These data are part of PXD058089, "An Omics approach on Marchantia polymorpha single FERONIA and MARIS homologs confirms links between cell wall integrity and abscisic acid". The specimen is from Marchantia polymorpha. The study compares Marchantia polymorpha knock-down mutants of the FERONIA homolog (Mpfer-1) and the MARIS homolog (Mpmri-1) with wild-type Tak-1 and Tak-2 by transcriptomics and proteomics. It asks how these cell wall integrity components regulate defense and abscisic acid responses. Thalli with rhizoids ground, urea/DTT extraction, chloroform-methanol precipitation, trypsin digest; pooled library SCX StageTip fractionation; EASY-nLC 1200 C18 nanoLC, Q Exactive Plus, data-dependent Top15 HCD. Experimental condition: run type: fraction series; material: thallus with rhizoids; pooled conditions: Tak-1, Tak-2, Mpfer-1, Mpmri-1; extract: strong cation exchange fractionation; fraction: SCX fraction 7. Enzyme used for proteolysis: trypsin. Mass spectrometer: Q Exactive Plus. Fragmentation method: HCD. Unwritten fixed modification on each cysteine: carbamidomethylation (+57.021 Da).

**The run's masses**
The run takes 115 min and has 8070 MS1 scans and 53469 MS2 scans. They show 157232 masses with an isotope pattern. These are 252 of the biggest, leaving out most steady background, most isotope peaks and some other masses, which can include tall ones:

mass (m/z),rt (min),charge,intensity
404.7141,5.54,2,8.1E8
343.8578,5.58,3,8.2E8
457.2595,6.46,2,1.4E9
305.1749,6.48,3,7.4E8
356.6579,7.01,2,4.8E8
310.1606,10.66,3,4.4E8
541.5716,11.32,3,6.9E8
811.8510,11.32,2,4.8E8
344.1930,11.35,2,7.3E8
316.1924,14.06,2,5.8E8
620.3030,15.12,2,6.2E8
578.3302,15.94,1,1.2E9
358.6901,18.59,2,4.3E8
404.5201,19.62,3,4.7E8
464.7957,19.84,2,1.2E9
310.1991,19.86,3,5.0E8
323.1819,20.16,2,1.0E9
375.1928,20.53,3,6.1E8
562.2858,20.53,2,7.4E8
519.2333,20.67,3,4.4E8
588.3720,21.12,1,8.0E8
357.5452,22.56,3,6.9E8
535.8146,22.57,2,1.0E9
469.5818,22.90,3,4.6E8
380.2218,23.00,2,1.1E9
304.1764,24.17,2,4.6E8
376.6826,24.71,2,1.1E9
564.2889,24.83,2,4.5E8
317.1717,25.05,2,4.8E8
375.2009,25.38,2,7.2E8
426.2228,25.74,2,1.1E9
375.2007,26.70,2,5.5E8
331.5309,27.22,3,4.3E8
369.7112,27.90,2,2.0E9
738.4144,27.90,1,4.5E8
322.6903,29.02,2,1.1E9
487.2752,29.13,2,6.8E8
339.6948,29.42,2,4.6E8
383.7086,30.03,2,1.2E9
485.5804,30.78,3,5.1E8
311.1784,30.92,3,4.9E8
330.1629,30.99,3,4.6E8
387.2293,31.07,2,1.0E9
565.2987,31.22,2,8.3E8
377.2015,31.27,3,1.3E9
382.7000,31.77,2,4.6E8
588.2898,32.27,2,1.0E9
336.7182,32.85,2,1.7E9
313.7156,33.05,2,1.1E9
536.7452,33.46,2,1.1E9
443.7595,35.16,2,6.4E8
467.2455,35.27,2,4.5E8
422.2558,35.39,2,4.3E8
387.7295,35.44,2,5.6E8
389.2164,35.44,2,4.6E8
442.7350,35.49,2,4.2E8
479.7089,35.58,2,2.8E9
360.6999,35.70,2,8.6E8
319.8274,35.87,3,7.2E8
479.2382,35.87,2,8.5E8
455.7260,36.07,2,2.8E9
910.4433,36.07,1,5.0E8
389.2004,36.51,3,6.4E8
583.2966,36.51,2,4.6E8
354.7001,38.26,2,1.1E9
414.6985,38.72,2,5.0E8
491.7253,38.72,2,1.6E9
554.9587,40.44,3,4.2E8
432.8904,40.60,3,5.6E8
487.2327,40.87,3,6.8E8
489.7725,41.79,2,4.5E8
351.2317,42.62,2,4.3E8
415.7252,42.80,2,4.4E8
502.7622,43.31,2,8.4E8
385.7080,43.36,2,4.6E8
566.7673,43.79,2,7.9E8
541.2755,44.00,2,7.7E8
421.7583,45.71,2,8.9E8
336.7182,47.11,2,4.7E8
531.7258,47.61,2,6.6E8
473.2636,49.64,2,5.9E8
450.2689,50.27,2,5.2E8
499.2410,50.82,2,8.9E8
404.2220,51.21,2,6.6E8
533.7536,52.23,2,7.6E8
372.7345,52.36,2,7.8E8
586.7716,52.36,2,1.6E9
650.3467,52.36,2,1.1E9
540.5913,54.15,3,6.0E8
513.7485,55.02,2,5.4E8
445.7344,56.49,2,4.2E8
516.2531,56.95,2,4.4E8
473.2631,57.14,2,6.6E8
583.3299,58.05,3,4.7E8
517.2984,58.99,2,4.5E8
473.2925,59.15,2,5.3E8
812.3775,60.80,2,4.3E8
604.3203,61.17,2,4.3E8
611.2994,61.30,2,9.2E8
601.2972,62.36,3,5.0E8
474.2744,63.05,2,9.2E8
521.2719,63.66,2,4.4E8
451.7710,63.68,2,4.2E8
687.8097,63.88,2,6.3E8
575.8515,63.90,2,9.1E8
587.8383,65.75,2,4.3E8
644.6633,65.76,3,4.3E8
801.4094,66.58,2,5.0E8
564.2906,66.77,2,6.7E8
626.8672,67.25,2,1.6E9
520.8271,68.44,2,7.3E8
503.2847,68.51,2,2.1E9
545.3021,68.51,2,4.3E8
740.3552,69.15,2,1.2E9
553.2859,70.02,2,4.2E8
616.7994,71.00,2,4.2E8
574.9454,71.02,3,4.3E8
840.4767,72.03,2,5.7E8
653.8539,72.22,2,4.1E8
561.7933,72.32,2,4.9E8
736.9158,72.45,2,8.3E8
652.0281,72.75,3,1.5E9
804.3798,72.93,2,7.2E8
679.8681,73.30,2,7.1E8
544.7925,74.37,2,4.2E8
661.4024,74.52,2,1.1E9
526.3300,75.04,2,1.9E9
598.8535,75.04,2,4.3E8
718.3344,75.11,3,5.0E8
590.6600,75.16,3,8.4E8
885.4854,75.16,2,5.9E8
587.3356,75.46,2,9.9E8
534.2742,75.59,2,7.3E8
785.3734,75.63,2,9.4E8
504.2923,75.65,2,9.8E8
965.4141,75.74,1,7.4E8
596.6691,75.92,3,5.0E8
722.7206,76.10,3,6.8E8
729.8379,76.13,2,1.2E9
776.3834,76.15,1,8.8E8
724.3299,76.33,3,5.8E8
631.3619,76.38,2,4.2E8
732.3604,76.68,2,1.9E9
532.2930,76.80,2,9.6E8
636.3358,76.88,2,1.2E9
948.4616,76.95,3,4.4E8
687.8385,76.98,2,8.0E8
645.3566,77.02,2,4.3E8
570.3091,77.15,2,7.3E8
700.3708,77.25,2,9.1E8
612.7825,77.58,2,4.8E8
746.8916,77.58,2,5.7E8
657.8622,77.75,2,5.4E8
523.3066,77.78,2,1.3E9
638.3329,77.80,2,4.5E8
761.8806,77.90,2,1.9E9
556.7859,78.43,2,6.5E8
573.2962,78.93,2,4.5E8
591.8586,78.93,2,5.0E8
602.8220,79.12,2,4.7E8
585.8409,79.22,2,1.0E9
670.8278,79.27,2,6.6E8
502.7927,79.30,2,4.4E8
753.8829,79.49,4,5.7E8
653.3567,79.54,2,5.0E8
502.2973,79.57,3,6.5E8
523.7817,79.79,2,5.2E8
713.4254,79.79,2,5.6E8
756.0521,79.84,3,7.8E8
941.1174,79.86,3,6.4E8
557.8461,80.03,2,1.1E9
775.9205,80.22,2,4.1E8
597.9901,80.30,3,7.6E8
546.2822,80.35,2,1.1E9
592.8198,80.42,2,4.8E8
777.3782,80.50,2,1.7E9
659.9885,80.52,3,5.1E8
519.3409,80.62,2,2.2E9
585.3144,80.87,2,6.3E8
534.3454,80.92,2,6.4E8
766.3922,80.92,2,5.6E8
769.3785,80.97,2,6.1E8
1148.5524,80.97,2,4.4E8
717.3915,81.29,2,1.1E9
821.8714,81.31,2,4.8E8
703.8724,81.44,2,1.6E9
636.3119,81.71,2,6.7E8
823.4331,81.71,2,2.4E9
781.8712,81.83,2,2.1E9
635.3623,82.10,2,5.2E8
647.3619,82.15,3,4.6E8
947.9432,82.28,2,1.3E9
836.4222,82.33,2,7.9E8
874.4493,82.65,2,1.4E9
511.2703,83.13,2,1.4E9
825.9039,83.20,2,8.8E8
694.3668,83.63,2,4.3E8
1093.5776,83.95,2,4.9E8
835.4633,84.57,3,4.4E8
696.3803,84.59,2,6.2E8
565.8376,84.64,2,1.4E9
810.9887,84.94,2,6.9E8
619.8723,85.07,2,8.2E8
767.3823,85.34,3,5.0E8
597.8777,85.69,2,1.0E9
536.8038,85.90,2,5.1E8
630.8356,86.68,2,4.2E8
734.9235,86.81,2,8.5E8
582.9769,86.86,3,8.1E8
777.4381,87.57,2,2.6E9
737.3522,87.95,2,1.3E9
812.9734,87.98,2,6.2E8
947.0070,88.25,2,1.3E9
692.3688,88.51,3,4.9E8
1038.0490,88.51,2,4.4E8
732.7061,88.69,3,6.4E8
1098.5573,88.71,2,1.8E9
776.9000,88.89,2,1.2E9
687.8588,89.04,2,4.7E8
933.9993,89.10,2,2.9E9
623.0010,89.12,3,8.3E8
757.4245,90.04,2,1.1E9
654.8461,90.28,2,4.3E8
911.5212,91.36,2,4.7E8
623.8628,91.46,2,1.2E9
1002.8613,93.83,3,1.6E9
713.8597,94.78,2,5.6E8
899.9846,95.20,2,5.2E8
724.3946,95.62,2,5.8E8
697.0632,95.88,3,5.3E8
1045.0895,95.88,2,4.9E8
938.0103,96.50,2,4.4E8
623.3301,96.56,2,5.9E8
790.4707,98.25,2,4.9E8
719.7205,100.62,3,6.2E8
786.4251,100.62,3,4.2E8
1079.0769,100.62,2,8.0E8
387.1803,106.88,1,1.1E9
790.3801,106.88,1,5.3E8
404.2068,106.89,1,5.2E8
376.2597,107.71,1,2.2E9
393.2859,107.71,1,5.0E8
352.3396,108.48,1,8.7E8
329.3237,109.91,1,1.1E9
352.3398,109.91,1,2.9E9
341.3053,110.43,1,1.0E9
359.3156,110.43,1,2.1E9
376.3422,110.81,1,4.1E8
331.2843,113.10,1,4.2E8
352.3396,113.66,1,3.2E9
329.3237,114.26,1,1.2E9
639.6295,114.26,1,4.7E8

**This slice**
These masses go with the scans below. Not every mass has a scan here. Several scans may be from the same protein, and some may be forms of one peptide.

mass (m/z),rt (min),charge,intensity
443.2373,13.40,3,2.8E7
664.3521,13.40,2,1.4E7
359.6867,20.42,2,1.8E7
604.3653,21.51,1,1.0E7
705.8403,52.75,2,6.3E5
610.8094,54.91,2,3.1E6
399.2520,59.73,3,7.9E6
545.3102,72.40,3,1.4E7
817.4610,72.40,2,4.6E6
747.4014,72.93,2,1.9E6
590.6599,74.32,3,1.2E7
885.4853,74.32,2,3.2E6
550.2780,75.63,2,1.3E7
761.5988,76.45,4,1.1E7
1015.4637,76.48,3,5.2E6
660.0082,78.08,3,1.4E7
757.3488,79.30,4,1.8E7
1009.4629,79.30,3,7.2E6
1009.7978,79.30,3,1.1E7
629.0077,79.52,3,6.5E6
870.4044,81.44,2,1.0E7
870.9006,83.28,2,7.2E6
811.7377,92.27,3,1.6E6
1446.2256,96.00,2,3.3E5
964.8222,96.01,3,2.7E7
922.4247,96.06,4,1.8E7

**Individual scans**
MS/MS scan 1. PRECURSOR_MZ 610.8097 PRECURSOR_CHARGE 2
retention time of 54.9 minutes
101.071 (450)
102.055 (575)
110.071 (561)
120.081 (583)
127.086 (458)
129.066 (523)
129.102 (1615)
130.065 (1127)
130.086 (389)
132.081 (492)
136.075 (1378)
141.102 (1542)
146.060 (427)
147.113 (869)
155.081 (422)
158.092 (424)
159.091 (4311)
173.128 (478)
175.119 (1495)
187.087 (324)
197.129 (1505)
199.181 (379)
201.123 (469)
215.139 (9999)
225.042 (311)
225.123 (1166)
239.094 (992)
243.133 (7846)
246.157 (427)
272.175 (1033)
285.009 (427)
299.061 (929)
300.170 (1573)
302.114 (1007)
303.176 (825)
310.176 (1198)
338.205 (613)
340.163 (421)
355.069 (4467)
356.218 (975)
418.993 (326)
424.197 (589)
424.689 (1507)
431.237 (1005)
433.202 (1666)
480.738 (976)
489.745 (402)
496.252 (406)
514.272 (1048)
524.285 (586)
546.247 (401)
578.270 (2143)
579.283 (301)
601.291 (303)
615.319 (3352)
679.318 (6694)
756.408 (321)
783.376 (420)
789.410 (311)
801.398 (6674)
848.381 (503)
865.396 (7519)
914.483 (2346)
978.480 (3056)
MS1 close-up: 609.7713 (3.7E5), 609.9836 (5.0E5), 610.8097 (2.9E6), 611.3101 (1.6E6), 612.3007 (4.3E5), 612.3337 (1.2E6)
Interpretation: EIIWTM[Oxidation]QGAR
Estimated confidence: 0.99
Source protein: COBRA C-terminal domain-containing protein (AXG93_4577s1060, A0A176W6S7)
Peak assignments:
215.139: a2
243.133: b2
865.396: y7
679.318: y6
801.398: y7-CH4SO
159.091: W immonium
615.319: y6-CH4SO
978.480: y8
914.483: y8-CH4SO
578.270: y5
433.202: y7²⁺
300.170: internal-IW
424.689: y7-NH3²⁺
175.119: y1
225.123: b2-H2O
514.272: y5-CH4SO
272.175: internal-IW-CO
431.237: y4
480.738: y8-H2O²⁺
356.218: b3
303.176: y3
338.205: b3-H2O
424.197: y7-H2O²⁺
524.285: b4-H2O
102.055: a1
129.066: internal-GA
101.071: Q immonium
246.157: y2
158.092: y1-NH3
340.163: y6²⁺
489.745: y8²⁺

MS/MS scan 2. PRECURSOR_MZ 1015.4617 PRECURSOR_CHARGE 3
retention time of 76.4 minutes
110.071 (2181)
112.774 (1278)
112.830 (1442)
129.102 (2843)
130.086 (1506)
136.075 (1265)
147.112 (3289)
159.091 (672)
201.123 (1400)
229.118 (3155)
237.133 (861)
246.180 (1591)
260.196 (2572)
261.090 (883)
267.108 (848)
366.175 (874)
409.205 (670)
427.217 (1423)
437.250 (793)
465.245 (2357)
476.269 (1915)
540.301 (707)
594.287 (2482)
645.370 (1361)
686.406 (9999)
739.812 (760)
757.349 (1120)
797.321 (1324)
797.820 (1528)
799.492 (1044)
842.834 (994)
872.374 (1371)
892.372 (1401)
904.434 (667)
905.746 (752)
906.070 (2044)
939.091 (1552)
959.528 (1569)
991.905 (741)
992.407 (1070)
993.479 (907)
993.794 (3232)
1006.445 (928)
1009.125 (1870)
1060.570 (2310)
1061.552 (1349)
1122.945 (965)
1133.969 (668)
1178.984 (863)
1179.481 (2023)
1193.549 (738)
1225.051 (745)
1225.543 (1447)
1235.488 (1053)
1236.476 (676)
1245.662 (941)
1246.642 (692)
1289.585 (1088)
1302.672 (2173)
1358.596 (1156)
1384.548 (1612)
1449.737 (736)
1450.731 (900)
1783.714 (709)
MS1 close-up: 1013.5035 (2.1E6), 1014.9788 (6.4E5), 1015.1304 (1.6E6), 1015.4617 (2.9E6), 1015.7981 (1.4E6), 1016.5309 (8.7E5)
Interpretation: VEVHEYDM[Oxidation]TDKDDFGGQTCIPLSEIK isolated at M+2
Estimated confidence: 0.99
Source protein: Phosphoinositide phospholipase C (AXG93_1293s1010, A0A176WG03)
Peak assignments:
686.406: y6
147.112: y1
229.118: b2
129.102: y1-H2O
260.196: y2
594.287: b5
465.245: b4
1060.570: y9
110.071: H immonium
1302.672: y12
1179.481: b20²⁺+i
476.269: y4
1009.125: p-NH3³⁺
959.528: y8
797.820: b13²⁺+i
130.086: y1-NH3
1225.543: y21²⁺+i
427.217: internal-PLSE
201.123: a2
872.374: b7
797.321: b13²⁺
136.075: Y immonium
757.349: b6
992.407: b17²⁺+i
1235.488: b10
799.492: y7
1245.662: y11
1450.731: y13+i
366.175: internal-EVH
1178.984: b20²⁺
237.133: internal-VH
267.108: internal-HE
437.250: a4
739.812: b12²⁺
1225.051: y21²⁺
991.905: b17²⁺
1449.737: y13
540.301: internal-PLSEI

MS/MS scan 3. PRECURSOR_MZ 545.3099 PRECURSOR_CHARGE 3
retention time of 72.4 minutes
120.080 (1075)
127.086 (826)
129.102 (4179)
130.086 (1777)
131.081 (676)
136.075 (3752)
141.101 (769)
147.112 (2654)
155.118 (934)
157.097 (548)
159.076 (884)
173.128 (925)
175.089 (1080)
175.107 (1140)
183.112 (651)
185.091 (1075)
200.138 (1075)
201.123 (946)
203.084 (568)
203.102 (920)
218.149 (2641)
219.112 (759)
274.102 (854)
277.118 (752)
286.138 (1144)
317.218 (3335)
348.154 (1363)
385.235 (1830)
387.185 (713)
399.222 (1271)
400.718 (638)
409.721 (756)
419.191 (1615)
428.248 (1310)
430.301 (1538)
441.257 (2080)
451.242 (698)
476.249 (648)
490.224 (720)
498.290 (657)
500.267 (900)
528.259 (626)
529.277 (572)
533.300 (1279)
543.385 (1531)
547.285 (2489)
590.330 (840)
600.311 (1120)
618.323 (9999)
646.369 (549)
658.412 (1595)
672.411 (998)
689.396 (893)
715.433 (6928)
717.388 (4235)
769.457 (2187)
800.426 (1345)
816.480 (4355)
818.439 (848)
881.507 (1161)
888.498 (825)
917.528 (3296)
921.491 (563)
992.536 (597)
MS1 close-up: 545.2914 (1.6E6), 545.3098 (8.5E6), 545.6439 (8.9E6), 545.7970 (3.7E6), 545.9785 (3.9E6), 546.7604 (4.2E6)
Interpretation: KAFEAAVTTGDLIVAK
Estimated confidence: 0.99
Source protein: Uncharacterized protein (AXG93_2587s1230, A0A176WQK3)
Peak assignments:
618.323: b6
715.433: y7
816.480: y8
717.388: b7
129.102: y1-H2O
317.218: y3
917.528: y9
147.112: y1
218.149: y2
547.285: b5
130.086: y1-NH3
419.191: internal-AFEA
658.412: y6
430.301: y4
543.385: y5
348.154: internal-AFE
800.426: b8-H2O
399.222: internal-GDLI
286.138: internal-GDL
175.107: internal-TT-CO
600.311: b6-H2O
120.080: F immonium
185.091: internal-TT-H2O
200.138: b2
201.123: y2-NH3
203.102: internal-TT
689.396: a7
159.076: internal-TG
274.102: internal-TGD
818.439: b8
590.330: a6
219.112: internal-AF
409.721: b8²⁺
277.118: internal-FE
387.185: internal-TGDL
451.242: b9-H2O²⁺
131.081: internal-TG-CO
183.112: b2-NH3
476.249: b4
400.718: b8-H2O²⁺
529.277: b5-H2O

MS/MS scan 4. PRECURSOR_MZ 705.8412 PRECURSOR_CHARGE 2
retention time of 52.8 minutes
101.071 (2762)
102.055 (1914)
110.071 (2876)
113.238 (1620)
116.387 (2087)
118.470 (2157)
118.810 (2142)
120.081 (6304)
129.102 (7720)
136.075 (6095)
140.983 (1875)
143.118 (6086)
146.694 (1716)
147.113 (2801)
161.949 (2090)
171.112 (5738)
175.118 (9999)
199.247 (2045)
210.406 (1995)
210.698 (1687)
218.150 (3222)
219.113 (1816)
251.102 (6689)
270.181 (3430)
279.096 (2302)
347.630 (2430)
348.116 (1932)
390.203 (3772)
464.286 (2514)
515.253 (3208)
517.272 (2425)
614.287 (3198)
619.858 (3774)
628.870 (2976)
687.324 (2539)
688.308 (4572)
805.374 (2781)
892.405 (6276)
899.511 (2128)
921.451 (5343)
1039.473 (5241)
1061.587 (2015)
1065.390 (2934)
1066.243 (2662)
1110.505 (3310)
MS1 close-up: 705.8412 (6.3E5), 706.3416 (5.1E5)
Interpretation: unassigned

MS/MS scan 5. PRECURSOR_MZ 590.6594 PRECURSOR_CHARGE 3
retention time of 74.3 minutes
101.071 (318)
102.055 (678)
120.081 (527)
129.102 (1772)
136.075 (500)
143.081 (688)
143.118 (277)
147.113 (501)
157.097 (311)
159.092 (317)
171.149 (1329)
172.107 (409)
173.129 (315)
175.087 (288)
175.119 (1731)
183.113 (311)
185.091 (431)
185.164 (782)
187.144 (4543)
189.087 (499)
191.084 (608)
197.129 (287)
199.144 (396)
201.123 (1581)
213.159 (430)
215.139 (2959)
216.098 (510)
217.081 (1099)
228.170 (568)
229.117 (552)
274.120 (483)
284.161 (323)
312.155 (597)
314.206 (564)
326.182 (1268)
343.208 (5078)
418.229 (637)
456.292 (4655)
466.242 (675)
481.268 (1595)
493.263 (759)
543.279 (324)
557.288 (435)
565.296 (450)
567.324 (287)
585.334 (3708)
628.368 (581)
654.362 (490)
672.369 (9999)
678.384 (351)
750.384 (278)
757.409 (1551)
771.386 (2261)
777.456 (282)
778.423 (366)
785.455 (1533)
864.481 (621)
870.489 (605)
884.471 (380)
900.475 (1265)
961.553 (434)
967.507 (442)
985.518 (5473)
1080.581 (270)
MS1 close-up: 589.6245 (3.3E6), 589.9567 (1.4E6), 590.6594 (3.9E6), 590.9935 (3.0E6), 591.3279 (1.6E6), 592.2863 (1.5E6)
Interpretation: TLVKGEELDISELPAR
Estimated confidence: 0.99
Source protein: EKC/KEOPS complex subunit CGI121 (AXG93_2556s1080, A0A176VE37)
Peak assignments:
672.369: y6
985.518: b9
343.208: y3
456.292: y4
187.144: a2
585.334: y5
215.139: b2
175.119: y1
201.123: internal-IS
757.409: b7
785.455: y7
326.182: y3-NH3
900.475: y8
217.081: internal-SE
185.164: internal-LV-CO
493.263: b9²⁺
102.055: E immonium
870.489: b8
628.368: b6
228.170: internal-VK
314.206: b3
229.117: internal-LD
189.087: internal-SE-CO
654.362: y6-H2O
967.507: b9-H2O
213.159: internal-LV
172.107: y3²⁺
778.423: y14²⁺
173.129: internal-IS-CO
183.113: internal-IS-H2O
567.324: y5-H2O
197.129: b2-H2O
1080.581: b10-H2O

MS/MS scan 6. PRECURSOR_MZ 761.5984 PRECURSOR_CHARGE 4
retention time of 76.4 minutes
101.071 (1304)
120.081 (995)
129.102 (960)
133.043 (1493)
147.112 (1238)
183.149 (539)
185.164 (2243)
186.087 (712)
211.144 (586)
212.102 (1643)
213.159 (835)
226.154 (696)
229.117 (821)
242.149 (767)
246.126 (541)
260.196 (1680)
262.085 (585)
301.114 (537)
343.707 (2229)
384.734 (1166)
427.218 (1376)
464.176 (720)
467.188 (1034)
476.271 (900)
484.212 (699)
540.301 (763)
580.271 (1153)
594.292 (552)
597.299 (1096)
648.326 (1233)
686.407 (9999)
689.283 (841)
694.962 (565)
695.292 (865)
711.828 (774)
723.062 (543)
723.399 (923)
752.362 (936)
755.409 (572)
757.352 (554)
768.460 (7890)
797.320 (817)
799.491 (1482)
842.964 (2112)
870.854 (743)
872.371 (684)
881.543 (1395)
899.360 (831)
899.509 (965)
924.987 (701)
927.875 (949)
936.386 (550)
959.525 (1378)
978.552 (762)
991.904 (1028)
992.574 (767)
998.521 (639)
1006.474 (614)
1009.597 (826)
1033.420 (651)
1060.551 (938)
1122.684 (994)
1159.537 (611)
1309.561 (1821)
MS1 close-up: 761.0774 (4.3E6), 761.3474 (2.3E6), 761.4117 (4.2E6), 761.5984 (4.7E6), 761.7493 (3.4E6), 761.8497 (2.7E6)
Interpretation: VEVHEYDM[Oxidation]TDKDDFGGQTCIPLSEIK isolated at M+1
Estimated confidence: 0.99
Source protein: Phosphoinositide phospholipase C (AXG93_1293s1010, A0A176WG03)
Peak assignments:
686.407: y6
343.707: y6²⁺
260.196: y2
133.043: C(cam) immonium
799.491: y7
959.525: y8
427.218: internal-PLSE
101.071: Q immonium
147.112: y1
991.904: b17²⁺
120.081: F immonium
129.102: y1-H2O
927.875: b16²⁺
476.271: y4
695.292: b18³⁺
899.360: b15²⁺
229.117: b2
797.320: b13²⁺
540.301: internal-PLSEI
870.854: b14²⁺
872.371: b7
1033.420: b18-H2O²⁺
757.352: b6
594.292: b5

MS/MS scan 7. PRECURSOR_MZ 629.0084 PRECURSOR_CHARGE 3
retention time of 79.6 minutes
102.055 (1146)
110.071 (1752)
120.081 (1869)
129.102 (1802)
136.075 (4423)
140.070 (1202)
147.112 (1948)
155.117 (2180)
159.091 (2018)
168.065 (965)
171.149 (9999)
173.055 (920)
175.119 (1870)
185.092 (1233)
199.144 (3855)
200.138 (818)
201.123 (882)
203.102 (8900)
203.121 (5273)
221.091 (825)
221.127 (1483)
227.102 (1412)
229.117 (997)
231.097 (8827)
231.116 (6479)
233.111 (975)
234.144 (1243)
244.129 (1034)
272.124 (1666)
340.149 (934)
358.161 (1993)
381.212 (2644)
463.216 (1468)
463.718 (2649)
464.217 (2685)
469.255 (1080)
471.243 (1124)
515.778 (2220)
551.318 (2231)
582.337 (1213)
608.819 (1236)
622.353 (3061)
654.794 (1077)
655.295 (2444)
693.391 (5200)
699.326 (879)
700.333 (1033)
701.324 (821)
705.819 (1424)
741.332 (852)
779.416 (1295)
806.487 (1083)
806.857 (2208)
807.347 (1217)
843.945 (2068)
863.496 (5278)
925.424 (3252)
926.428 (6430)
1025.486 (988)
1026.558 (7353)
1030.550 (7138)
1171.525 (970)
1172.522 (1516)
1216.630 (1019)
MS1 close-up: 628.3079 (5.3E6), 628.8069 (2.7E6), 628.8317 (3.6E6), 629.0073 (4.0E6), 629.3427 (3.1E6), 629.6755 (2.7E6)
Interpretation: VVELDLWPSKNDTQIK
Estimated confidence: 0.90
Source protein: Phosphoinositide phospholipase C (AXG93_1293s1010, A0A176WG03)
Peak assignments:
171.149: a2
1030.550: y9
199.144: b2
515.778: y9²⁺
159.091: W immonium
358.161: internal-ELD
147.112: y1
129.102: y1-H2O
779.416: y13²⁺
608.819: y10²⁺
102.055: E immonium
471.243: internal-ELDL
1216.630: y10
340.149: internal-ELD-H2O
Looks chimeric with: TEYGLAAGIFSK (2+), giving b2 231.097, y2 234.144, y3 381.212, y5 551.318, y6 622.353, y7 693.391, y9 863.496, y10 1026.558

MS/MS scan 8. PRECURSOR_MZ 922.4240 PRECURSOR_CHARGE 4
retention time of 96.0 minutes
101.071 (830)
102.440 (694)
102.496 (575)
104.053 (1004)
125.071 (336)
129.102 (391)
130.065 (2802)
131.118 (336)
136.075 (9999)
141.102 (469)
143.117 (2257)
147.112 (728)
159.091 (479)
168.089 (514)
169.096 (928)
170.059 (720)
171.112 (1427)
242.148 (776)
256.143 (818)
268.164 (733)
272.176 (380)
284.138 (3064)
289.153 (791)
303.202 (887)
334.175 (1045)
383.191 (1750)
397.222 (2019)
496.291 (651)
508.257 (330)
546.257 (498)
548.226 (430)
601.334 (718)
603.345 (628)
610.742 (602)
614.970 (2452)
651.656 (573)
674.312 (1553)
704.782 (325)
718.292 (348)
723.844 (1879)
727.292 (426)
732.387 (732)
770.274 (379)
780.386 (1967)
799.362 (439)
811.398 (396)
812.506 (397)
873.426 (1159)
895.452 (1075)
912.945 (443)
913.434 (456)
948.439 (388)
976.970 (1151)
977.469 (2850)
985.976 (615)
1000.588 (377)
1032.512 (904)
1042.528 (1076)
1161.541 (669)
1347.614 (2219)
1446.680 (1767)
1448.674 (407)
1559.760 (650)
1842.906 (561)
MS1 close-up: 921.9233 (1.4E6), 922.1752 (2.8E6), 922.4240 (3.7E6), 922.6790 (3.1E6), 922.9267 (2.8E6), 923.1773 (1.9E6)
Interpretation: not identified

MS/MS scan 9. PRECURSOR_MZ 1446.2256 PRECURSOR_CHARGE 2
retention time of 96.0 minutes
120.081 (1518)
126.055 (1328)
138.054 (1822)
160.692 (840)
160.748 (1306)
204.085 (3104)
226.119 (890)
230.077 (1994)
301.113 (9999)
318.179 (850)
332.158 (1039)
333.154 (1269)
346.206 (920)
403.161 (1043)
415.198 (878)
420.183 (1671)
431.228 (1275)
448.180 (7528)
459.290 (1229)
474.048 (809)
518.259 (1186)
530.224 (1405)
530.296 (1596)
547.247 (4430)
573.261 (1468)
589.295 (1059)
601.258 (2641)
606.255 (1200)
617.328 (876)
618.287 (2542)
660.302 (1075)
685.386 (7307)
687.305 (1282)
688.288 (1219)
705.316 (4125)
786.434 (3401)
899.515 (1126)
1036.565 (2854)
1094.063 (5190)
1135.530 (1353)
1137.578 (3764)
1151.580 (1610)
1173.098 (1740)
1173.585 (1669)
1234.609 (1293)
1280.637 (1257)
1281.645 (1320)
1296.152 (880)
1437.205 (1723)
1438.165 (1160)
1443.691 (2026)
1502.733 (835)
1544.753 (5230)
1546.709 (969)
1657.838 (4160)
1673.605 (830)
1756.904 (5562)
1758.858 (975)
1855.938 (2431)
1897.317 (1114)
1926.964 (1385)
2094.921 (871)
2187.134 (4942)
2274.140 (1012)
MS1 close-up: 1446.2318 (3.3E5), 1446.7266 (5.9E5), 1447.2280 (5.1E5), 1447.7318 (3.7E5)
Interpretation: DNAFVASPYAVVITYEDHLTPELQAK
Estimated confidence: 0.99
Source protein: Phosphoinositide phospholipase C (AXG93_1293s1010, A0A176WG03)
Peak assignments:
301.113: b3
448.180: b4
685.386: y6
1756.904: y15
1544.753: y13
1094.063: y19²⁺
2187.134: y19
547.247: b5
1657.838: y14
705.316: b7
1137.578: y20²⁺
786.434: y7
1036.565: y9
601.258: b6-NH3
618.287: b6
1443.691: y12
230.077: b2
1173.098: y21²⁺
1437.205: p-H2O²⁺
420.183: a4
1151.580: y10
530.296: internal-PYAVV
120.081: F immonium
530.224: b5-NH3
1135.530: b11
1281.645: y11+i
1234.609: b12
687.305: b7-H2O
431.228: internal-PYAV
333.154: internal-NAF
1280.637: y11
459.290: y4
688.288: b7-NH3
899.515: y8
332.158: internal-PYA
2274.140: y20
346.206: y3
1296.152: y23²⁺
318.179: internal-AFV

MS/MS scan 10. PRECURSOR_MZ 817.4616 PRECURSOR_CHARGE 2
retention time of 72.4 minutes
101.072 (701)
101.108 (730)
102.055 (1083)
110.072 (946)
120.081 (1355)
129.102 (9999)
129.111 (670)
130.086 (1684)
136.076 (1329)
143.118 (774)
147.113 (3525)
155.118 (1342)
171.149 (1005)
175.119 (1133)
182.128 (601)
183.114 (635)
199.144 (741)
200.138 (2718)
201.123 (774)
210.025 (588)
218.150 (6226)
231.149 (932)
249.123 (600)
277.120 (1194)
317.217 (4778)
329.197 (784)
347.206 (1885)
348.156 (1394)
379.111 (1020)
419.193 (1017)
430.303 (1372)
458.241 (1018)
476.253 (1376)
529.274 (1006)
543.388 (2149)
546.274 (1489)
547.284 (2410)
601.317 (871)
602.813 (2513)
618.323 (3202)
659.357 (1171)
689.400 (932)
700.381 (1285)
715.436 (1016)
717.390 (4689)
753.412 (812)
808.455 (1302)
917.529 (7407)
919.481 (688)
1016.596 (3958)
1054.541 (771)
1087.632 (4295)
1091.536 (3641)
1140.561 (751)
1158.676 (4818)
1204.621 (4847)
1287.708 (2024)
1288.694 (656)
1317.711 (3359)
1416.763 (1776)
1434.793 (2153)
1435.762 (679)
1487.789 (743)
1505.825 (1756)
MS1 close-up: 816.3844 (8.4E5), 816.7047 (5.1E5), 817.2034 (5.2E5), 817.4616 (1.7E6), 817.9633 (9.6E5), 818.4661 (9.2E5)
The same neutral mass as scan 3, at another charge and at about the same time. Recurring here: scan 3's b7, y1, y2, y3, y4, y5, y7 and y9.
Interpretation: KAFEAAVTTGDLIVAK
Estimated confidence: 0.99
Source protein: Uncharacterized protein (AXG93_2587s1230, A0A176WQK3)
Peak assignments:
129.102: y1-H2O
917.529: y9
218.150: y2
1204.621: b12
1158.676: y12
317.217: y3
717.390: b7
1087.632: y11
1016.596: y10
1091.536: b11
147.113: y1
1317.711: b13
618.323: b6
200.138: b2
602.813: b12²⁺
547.284: b5
1434.793: y14
543.388: y5
1287.708: y13
347.206: b3
1416.763: b14
1505.825: y15
130.086: y1-NH3
546.274: b11²⁺
348.156: internal-AFE
476.253: b4
430.303: y4
120.081: F immonium
808.455: p-H2O²⁺
700.381: b14-NH3²⁺
277.120: internal-FE
659.357: b13²⁺
102.055: E immonium
458.241: b4-H2O
419.193: internal-AFEA
715.436: y7
529.274: b5-H2O
689.400: a7
753.412: y15²⁺
329.197: b3-H2O
201.123: y2-NH3
1487.789: b15
101.108: a1
919.481: b9
183.114: b2-NH3
182.128: b2-H2O
249.123: internal-FE-CO

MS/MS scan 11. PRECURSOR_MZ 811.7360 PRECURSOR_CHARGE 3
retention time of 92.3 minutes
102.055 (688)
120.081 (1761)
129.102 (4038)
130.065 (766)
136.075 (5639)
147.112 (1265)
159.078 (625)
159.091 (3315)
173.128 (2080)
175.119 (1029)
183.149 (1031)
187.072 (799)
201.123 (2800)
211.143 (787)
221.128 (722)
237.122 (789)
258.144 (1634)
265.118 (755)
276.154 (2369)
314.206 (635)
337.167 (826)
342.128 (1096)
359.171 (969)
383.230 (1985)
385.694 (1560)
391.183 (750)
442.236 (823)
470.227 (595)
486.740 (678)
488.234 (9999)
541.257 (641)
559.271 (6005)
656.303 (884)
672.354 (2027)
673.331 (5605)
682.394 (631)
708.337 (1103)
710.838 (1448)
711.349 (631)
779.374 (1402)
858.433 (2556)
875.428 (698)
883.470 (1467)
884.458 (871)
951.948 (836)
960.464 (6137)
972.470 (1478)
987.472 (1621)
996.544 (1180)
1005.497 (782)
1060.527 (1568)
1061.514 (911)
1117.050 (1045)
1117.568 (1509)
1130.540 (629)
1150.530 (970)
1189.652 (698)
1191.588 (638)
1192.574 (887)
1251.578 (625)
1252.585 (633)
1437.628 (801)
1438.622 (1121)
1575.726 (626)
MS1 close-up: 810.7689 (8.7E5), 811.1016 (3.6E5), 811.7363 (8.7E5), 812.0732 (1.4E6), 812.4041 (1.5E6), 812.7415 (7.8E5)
Interpretation: DAKPFNPLLGETYEWLAPDEK
Estimated confidence: 0.99
Source protein: PH domain-containing protein (AXG93_3437s1080, A0A176VZ43)
Peak assignments:
488.234: y4
559.271: y5
136.075: Y immonium
673.331: b6
129.102: y1-H2O
159.091: W immonium
858.433: y7
276.154: y2
672.354: y6
120.081: F immonium
258.144: y2-H2O
987.472: y8
385.694: b7²⁺
883.470: b8
779.374: b14-H2O²⁺
147.112: y1
996.544: b9
1438.622: y12+i
342.128: internal-PDE
183.149: internal-PL-CO
1150.530: y9
359.171: internal-PFN
656.303: b6-NH3
337.167: b6²⁺
442.236: b8²⁺
1437.628: y12
187.072: b2
237.122: internal-TY-CO
211.143: internal-PL
265.118: internal-TY
391.183: y3
102.055: E immonium
541.257: y5-H2O
1252.585: y10+i
682.394: internal-PFNPLL
159.078: a2
1251.578: y10
470.227: y4-H2O

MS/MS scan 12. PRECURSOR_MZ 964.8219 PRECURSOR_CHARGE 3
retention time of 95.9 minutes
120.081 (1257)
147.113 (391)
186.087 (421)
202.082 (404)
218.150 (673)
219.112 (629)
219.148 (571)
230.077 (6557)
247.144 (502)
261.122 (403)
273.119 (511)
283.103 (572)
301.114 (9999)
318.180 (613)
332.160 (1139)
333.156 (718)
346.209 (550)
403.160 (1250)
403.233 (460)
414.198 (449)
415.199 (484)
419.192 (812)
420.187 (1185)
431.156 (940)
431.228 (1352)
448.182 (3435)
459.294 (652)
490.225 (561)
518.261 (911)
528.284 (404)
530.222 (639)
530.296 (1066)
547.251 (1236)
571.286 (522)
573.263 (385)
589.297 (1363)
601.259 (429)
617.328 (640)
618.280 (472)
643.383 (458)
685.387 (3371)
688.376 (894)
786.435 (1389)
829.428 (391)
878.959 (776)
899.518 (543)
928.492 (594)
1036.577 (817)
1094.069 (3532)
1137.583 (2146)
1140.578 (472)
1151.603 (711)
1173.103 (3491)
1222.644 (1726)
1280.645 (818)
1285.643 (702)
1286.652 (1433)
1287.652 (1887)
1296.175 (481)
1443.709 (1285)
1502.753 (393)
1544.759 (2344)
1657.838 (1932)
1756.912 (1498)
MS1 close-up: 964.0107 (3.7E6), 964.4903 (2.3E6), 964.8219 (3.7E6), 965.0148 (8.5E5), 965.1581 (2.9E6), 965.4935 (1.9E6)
Interpretation: DNAFVASPYAVVITYEDHLTPELQAK isolated at M+1
Estimated confidence: 0.99
Source protein: Phosphoinositide phospholipase C (AXG93_1293s1010, A0A176WG03)
Peak assignments:
301.114: b3
230.077: b2
1094.069: y19²⁺
1173.103: y21²⁺
448.182: b4
685.387: y6
1544.759: y13
1137.583: y20²⁺
1657.838: y14
1287.652: y23-NH3²⁺
1222.644: y22²⁺
1756.912: y15
786.435: y7
431.228: internal-PYAV
1443.709: y12
120.081: F immonium
547.251: b5
420.187: a4
332.160: internal-PYA
530.296: internal-PYAVV
431.156: b4-NH3
1280.645: y11
1036.577: y9
419.192: internal-ASPY
878.959: y15²⁺
333.156: internal-NAF
1151.603: y10
218.150: y2
459.294: y4
530.222: b5-NH3
219.112: internal-AF
318.180: internal-AFV
928.492: y16²⁺
283.103: b3-H2O
219.148: internal-FV-CO
346.209: y3
899.518: y8
273.119: a3
247.144: internal-FV
1296.175: y23²⁺
643.383: internal-PYAVVI
601.259: b6-NH3
186.087: internal-NA
202.082: a2
261.122: internal-PY
829.428: y14²⁺
147.113: y1

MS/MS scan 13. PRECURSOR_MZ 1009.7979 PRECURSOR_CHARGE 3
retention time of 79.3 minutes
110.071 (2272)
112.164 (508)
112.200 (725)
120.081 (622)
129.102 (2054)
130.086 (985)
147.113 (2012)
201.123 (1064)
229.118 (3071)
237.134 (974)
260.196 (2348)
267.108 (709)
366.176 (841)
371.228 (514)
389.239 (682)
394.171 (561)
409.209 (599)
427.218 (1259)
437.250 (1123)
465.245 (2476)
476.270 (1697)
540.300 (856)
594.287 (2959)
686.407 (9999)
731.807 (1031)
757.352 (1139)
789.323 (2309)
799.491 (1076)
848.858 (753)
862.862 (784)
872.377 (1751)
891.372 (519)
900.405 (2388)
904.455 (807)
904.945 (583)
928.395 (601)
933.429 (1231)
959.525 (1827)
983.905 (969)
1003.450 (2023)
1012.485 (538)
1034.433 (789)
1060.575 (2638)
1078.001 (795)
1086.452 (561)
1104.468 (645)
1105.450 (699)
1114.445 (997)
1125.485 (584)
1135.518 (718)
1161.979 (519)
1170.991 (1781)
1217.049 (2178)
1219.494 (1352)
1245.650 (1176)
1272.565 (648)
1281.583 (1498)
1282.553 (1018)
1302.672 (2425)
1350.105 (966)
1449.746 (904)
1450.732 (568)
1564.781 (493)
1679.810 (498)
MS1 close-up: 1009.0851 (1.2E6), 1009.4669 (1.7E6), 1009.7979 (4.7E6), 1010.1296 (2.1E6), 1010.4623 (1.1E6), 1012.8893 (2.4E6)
Interpretation: VEVHEYDMTDKDDFGGQTCIPLSEIK isolated at M+1
Estimated confidence: 0.99
Source protein: Phosphoinositide phospholipase C (AXG93_1293s1010, A0A176WG03)
Peak assignments:
686.407: y6
229.118: b2
594.287: b5
1060.575: y9
465.245: b4
1302.672: y12
900.405: y23³⁺
260.196: y2
789.323: b13²⁺
110.071: H immonium
1217.049: y21²⁺
129.102: y1-H2O
1003.450: p-H2O³⁺
147.113: y1
959.525: y8
1170.991: b20²⁺
872.377: b7
476.270: y4
1281.583: y22²⁺
1219.494: b10
427.218: internal-PLSE
933.429: y24³⁺
1245.650: y11
757.352: b6
437.250: a4
799.491: y7
201.123: a2
731.807: b12²⁺
1114.445: b19²⁺
130.086: y1-NH3
237.134: internal-VH
983.905: b17²⁺
1350.105: y23²⁺
1449.746: y13
540.300: internal-PLSEI
366.176: internal-EVH
904.455: y16²⁺
1078.001: y19²⁺
1034.433: b18²⁺
862.862: b14²⁺
1135.518: y20²⁺
267.108: internal-HE
1105.450: b19-H2O²⁺
389.239: y3
1272.565: y22-H2O²⁺
1104.468: b9
120.081: F immonium
1086.452: b9-H2O
1012.485: y18²⁺
891.372: b15²⁺
1161.979: b20-H2O²⁺
371.228: y3-H2O

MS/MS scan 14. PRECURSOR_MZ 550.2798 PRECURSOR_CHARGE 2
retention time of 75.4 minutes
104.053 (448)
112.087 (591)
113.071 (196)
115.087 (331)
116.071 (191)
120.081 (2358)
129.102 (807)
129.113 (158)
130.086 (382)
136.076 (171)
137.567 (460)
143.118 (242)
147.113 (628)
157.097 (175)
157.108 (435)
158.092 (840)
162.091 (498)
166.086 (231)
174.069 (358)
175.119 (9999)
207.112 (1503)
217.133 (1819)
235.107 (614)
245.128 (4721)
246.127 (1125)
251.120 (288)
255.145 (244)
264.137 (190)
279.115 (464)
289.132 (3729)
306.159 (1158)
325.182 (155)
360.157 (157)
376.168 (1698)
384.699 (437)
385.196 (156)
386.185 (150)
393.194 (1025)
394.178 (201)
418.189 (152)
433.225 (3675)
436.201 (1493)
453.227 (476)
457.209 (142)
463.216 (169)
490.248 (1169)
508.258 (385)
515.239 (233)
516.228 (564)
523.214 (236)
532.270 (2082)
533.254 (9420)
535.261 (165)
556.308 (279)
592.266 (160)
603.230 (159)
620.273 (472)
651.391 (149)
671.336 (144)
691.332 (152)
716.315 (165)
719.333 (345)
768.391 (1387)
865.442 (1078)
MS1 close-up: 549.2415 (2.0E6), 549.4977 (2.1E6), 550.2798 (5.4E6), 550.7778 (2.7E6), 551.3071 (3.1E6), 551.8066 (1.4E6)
Interpretation: FSPPDFYVK
Estimated confidence: 0.90
Source protein: Phosphoinositide phospholipase C (AXG93_1293s1010, A0A176WG03)
Peak assignments:
433.225: y7²⁺
120.081: F immonium
207.112: a2
768.391: y6
865.442: y7
129.102: y1-H2O
147.113: y1
235.107: b2
384.699: y6²⁺
130.086: y1-NH3
556.308: y4
136.076: Y immonium
671.336: y5

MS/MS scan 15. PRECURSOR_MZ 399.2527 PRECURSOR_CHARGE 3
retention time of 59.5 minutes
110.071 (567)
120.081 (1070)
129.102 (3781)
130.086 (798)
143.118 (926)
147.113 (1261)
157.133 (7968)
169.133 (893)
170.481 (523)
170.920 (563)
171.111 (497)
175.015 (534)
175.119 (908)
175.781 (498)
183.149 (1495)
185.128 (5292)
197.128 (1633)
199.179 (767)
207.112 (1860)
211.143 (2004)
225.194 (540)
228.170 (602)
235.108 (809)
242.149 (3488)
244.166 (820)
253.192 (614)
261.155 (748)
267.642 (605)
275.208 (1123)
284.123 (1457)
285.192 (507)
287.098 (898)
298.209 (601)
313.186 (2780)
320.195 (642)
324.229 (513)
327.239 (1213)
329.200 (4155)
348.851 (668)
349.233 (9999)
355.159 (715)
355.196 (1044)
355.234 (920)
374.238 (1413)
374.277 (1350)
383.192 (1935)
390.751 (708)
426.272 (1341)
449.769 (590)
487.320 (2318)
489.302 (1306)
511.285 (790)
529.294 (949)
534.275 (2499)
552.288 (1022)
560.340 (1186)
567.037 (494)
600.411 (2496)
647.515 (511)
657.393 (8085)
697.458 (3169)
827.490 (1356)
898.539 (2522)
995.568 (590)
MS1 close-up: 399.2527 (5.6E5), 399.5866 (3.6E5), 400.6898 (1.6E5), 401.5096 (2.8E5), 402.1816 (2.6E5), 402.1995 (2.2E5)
Interpretation: IAIAGLPADVKK
Estimated confidence: 0.99
Source protein: Phosphoinositide phospholipase C (AXG93_1293s1010, A0A176WG03)
Peak assignments:
657.393: y6
157.133: a2
185.128: b2
329.200: y6²⁺
129.102: y1-H2O
242.149: internal-IAG
313.186: internal-AIAG
898.539: y9
383.192: internal-PADV
284.123: internal-PAD
827.490: y8
374.277: y3
426.272: b5
489.302: y4
147.113: y1
560.340: y5
275.208: y2
355.234: internal-IAGL
130.086: y1-NH3
511.285: internal-PADVK
320.195: y6-H2O²⁺
298.209: b3
449.769: y9²⁺

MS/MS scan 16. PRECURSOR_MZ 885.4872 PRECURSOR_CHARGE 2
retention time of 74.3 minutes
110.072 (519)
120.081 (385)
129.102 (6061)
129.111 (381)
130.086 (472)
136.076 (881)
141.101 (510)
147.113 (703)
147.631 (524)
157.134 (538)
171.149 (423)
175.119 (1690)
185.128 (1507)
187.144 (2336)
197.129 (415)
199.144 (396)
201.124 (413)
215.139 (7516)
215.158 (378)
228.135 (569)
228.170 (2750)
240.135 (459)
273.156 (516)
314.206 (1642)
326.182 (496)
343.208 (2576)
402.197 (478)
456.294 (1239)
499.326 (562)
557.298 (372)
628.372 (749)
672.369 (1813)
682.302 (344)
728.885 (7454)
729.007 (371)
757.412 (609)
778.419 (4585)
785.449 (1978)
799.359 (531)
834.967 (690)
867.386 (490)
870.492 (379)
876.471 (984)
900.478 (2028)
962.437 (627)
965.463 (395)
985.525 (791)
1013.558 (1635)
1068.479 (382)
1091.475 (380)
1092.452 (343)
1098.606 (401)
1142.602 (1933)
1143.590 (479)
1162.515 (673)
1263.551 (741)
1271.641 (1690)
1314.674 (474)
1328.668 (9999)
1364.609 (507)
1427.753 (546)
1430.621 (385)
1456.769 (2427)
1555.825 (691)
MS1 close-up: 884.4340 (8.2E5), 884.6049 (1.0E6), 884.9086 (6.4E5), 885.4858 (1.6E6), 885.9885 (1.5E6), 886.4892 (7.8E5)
The same neutral mass as scan 5, in a different charge state and at about the same time. Recurring here: that scan's b9, y1, y3, y4, y6, y7, y8 and y14²⁺.
Interpretation: TLVKGEELDISELPAR
Estimated confidence: 0.99
Source protein: EKC/KEOPS complex subunit CGI121 (AXG93_2556s1080, A0A176VE37)
Peak assignments:
1328.668: y12
215.139: b2
728.885: y13²⁺
778.419: y14²⁺
228.170: internal-VK
343.208: y3
1456.769: y13
187.144: a2
900.478: y8
785.449: y7
1142.602: y10
672.369: y6
175.119: y1
1271.641: y11
314.206: b3
1013.558: y9
456.294: y4
876.471: p-H2O²⁺
985.525: b9
628.372: b6
1555.825: y14
834.967: y15²⁺
757.412: b7
499.326: b5
1427.753: b13
326.182: y3-NH3
1314.674: b12
197.129: b2-H2O
201.124: internal-IS
1098.606: b10
870.492: b8

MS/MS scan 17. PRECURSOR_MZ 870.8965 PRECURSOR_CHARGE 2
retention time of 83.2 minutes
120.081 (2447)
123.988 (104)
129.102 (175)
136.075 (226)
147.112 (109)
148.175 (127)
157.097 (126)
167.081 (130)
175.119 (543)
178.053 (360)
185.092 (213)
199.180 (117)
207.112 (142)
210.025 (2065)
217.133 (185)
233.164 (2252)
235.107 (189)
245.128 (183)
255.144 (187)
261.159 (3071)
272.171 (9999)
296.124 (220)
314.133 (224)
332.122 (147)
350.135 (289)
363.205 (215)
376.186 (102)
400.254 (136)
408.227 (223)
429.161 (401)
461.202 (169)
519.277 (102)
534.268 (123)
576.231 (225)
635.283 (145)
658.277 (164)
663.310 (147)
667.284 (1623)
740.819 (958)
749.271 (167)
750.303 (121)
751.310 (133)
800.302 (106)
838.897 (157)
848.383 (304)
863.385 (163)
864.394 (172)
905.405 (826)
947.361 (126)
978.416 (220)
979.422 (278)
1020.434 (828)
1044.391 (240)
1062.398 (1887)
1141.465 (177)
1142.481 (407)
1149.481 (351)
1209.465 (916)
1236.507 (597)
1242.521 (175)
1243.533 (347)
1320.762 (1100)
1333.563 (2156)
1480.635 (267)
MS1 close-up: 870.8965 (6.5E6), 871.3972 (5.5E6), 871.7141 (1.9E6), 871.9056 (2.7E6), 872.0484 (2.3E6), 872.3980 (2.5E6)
Interpretation: FLFPSEN[Deamidated]GGQEFDPR
Estimated confidence: 0.99
Source protein: Phosphoinositide phospholipase C (AXG93_1293s1010, A0A176WG03)
Peak assignments:
272.171: y2
261.159: b2
120.081: F immonium
233.164: a2
1333.563: y12
667.284: y12²⁺
740.819: y13²⁺
1020.434: y9
905.405: y8
1236.507: y11
175.119: y1
429.161: internal-PSEN[Deamidated]
1149.481: y10
848.383: y7
1480.635: y13
314.133: internal-PSE
408.227: b3
296.124: internal-PSE-H2O
185.092: internal-PS
255.144: y2-NH3
217.133: internal-FP-CO
245.128: internal-FP
461.202: internal-FPSE
658.277: y12-H2O²⁺
663.310: y5
167.081: internal-PS-H2O
157.097: internal-PS-CO
534.268: y4

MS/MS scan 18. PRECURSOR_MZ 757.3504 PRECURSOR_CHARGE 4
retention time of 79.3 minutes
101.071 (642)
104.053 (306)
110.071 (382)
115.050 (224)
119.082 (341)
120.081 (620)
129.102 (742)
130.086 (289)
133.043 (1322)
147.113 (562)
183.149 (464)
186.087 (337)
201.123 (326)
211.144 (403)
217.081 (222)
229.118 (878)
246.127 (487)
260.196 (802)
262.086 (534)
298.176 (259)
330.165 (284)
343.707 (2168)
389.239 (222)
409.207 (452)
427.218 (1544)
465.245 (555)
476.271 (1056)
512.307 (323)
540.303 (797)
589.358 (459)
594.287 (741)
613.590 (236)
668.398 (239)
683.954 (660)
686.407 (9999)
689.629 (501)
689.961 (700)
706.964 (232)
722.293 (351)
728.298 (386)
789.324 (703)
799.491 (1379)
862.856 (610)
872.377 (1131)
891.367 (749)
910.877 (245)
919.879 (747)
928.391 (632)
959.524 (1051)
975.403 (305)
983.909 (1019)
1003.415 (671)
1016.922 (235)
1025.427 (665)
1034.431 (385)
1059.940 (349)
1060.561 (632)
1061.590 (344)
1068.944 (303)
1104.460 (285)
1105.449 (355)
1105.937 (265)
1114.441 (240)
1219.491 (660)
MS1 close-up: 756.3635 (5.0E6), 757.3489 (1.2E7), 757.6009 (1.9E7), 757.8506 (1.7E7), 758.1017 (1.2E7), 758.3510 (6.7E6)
Interpretation: VEVHEYDMTDKDDFGGQTCIPLSEIK
Estimated confidence: 0.99
Source protein: Phosphoinositide phospholipase C (AXG93_1293s1010, A0A176WG03)
Peak assignments:
686.407: y6
343.707: y6²⁺
427.218: internal-PLSE
799.491: y7
133.043: C(cam) immonium
872.377: b7
476.271: y4
959.524: y8
983.909: b17²⁺
229.118: b2
260.196: y2
540.303: internal-PLSEI
891.367: b15²⁺
919.879: b16²⁺
129.102: y1-H2O
594.287: b5
789.324: b13²⁺
689.961: b18³⁺
1003.415: b8
1025.427: b18-H2O²⁺
1219.491: b10
101.071: Q immonium
1060.561: y9
120.081: F immonium
862.856: b14²⁺
147.113: y1
465.245: b4
262.086: internal-TC
183.149: internal-IP-CO
589.358: y5
211.144: internal-IP
1034.431: b18²⁺
110.071: H immonium
1105.449: b19-H2O²⁺
186.087: internal-GQ
201.123: a2
104.053: M immonium
975.403: b17-NH3²⁺
130.086: y1-NH3
1104.460: b9
330.165: internal-LSE
1105.937: b19-NH3²⁺
298.176: internal-PLS
910.877: b16-H2O²⁺
1114.441: b19²⁺
668.398: y6-H2O
613.590: b16³⁺
115.050: internal-GG
389.239: y3
217.081: internal-TD

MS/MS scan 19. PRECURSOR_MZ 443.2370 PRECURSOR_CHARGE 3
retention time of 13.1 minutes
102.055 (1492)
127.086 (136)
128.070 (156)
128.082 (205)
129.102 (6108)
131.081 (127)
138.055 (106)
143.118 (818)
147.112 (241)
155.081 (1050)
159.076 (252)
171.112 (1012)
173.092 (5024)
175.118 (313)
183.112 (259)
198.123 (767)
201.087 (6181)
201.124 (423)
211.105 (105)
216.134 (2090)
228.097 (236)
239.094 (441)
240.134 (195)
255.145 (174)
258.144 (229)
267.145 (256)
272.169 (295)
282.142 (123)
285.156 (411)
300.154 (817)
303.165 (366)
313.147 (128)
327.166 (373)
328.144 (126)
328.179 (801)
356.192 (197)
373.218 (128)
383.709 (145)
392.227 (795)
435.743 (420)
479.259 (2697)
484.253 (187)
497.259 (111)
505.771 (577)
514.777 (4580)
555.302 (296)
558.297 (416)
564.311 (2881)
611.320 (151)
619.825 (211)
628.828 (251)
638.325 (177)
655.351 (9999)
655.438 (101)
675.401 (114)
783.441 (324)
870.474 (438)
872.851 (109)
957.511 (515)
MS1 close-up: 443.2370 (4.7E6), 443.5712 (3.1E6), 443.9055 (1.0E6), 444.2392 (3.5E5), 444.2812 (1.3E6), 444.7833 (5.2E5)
Interpretation: AEVASSKPGQTPR
Estimated confidence: 0.99
Source protein: Phosphoinositide phospholipase C (AXG93_1293s1010, A0A176WG03)
Peak assignments:
655.351: y6
201.087: b2
173.092: a2
514.777: y10²⁺
564.311: y11²⁺
479.259: y9²⁺
216.134: internal-SK
102.055: E immonium
155.081: internal-PG
171.112: internal-VA
143.118: internal-VA-CO
300.154: b3
328.179: y6²⁺
392.227: y7²⁺
198.123: internal-SK-H2O
505.771: y10-H2O²⁺
957.511: y9
870.474: y8
435.743: y8²⁺
558.297: y5
285.156: internal-SSK-H2O
327.166: internal-QTP
303.165: internal-SSK
783.441: y7
175.118: y1
555.302: y11-H2O²⁺
272.169: y2
159.076: internal-AS
628.828: y12²⁺
258.144: internal-VAS
619.825: y12-H2O²⁺
356.192: y3-NH3
240.134: internal-VAS-H2O
484.253: y4-NH3
638.325: y6-NH3
255.145: y2-NH3
383.709: y7-NH3²⁺
127.086: internal-PG-CO
373.218: y3
131.081: internal-AS-CO
282.142: b3-H2O

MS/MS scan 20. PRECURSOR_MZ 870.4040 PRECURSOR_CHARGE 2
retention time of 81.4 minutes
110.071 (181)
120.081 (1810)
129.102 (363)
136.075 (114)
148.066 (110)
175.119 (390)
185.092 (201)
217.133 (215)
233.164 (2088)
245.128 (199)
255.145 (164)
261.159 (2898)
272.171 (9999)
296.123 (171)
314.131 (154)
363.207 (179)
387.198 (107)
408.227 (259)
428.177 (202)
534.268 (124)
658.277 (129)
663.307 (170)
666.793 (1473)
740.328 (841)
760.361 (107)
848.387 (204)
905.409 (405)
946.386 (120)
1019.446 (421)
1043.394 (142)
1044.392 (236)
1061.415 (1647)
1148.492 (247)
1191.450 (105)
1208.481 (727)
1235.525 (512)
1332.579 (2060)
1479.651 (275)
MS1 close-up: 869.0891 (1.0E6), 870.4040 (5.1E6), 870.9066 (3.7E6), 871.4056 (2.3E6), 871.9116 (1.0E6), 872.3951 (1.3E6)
Relative to scan 17, this peptide measures about 0.98 Da lighter. The peaks in common include that scan's b2, b3, y1, y2, y4, y5, y7 and y8. Moved by the same mass, divided by the ion's charge: that scan's y9 to 1019.446, y10 to 1148.492, y11 to 1235.525, y12 to 1332.579, y12²⁺ to 666.793.
Interpretation: FLFPSENGGQEFDPR
Estimated confidence: 0.99
Source protein: Phosphoinositide phospholipase C (AXG93_1293s1010, A0A176WG03)
Peak assignments:
272.171: y2
261.159: b2
233.164: a2
1332.579: y12
120.081: F immonium
666.793: y12²⁺
740.328: y13²⁺
1235.525: y11
1019.446: y9
905.409: y8
175.119: y1
1479.651: y13
408.227: b3
1148.492: y10
217.133: internal-FP-CO
848.387: y7
428.177: internal-PSEN
185.092: internal-PS
245.128: internal-FP
663.307: y5
255.145: y2-NH3
658.277: y12-NH3²⁺
534.268: y4
387.198: y3

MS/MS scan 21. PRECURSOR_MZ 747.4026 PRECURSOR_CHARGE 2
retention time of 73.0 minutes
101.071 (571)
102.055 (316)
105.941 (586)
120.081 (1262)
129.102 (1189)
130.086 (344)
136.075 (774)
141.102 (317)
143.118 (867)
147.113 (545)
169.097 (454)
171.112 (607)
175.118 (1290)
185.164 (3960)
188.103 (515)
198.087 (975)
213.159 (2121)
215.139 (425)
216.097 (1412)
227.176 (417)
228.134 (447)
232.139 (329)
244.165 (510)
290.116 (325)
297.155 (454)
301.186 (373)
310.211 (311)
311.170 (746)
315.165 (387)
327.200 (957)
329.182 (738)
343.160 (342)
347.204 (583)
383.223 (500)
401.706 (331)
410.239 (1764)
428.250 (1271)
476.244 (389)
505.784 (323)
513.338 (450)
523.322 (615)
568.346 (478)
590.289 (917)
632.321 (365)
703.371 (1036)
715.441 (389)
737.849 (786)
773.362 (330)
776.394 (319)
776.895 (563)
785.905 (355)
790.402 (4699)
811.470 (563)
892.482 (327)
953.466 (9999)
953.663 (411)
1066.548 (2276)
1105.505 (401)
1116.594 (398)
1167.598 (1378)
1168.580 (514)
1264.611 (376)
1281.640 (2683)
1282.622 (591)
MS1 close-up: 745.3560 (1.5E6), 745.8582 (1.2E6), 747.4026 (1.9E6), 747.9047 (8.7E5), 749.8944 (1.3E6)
Interpretation: LVNTLYSLNEATR
Estimated confidence: 0.99
Source protein: non-specific serine/threonine protein kinase (AXG93_1762s1220, A0A176WAL4)
Peak assignments:
953.466: y8
790.402: y7
185.164: a2
1281.640: y11
1066.548: y9
213.159: b2
410.239: b4-H2O
216.097: internal-NT
1167.598: y10
175.118: y1
428.250: b4
703.371: y6
198.087: internal-NT-H2O
327.200: b3
590.289: y5
136.075: Y immonium
311.170: internal-NTL-H2O
329.182: internal-NTL
523.322: b5-H2O
347.204: y3
188.103: internal-NT-CO
297.155: internal-VNT-H2O
228.134: internal-LN
215.139: internal-TL
476.244: y4
315.165: internal-VNT
1264.611: y11-NH3
632.321: y11-H2O²⁺
102.055: E immonium

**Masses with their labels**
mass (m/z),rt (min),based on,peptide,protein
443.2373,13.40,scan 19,AEVASSKPGQTPR,Phosphoinositide phospholipase C (A0A176WG03)
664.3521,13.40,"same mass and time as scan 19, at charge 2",AEVASSKPGQTPR,Phosphoinositide phospholipase C (A0A176WG03)
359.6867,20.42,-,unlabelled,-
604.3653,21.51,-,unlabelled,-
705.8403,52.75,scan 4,unlabelled,-
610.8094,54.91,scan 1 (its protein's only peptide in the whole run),EIIWTM[Oxidation]QGAR,COBRA C-terminal domain-containing protein (A0A176W6S7) (rests on one peptide)
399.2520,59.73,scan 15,IAIAGLPADVKK,Phosphoinositide phospholipase C (A0A176WG03)
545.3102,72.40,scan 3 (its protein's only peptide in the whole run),KAFEAAVTTGDLIVAK,Uncharacterized protein (A0A176WQK3) (rests on one peptide)
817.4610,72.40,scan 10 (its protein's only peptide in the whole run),KAFEAAVTTGDLIVAK,Uncharacterized protein (A0A176WQK3) (rests on one peptide)
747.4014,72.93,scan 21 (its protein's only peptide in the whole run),LVNTLYSLNEATR,non-specific serine/threonine protein kinase (A0A176WAL4) (rests on one peptide)
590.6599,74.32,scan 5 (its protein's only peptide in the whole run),TLVKGEELDISELPAR,EKC/KEOPS complex subunit CGI121 (A0A176VE37) (rests on one peptide)
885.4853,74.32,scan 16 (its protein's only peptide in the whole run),TLVKGEELDISELPAR,EKC/KEOPS complex subunit CGI121 (A0A176VE37) (rests on one peptide)
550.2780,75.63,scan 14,FSPPDFYVK,Phosphoinositide phospholipase C (A0A176WG03)
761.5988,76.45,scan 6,VEVHEYDM[Oxidation]TDKDDFGGQTCIPLSEIK isolated at M+1,Phosphoinositide phospholipase C (A0A176WG03)
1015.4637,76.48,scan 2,VEVHEYDM[Oxidation]TDKDDFGGQTCIPLSEIK isolated at M+2,Phosphoinositide phospholipase C (A0A176WG03)
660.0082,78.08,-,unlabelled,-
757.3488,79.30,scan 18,VEVHEYDMTDKDDFGGQTCIPLSEIK,Phosphoinositide phospholipase C (A0A176WG03)
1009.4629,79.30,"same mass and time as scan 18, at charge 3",VEVHEYDMTDKDDFGGQTCIPLSEIK,Phosphoinositide phospholipase C (A0A176WG03)
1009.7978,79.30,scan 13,VEVHEYDMTDKDDFGGQTCIPLSEIK isolated at M+1,Phosphoinositide phospholipase C (A0A176WG03)
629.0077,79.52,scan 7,VVELDLWPSKNDTQIK,Phosphoinositide phospholipase C (A0A176WG03)
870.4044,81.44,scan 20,FLFPSENGGQEFDPR,Phosphoinositide phospholipase C (A0A176WG03)
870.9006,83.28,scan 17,FLFPSEN[Deamidated]GGQEFDPR,Phosphoinositide phospholipase C (A0A176WG03)
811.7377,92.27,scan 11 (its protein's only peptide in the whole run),DAKPFNPLLGETYEWLAPDEK,PH domain-containing protein (A0A176VZ43) (rests on one peptide)
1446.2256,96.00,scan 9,DNAFVASPYAVVITYEDHLTPELQAK,Phosphoinositide phospholipase C (A0A176WG03)
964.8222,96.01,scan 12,DNAFVASPYAVVITYEDHLTPELQAK isolated at M+1,Phosphoinositide phospholipase C (A0A176WG03)
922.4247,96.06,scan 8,unlabelled,-

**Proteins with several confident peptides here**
- Scans 2, 6, 7, 9, 12, 13, 14, 15, 17, 18, 19 and 20: 7 peptides of Phosphoinositide phospholipase C (AXG93_1293s1010, A0A176WG03). These scans cover residues 159-174, 196-221, 287-299, 505-519, 550-570 and 602-627 of its 661 residues.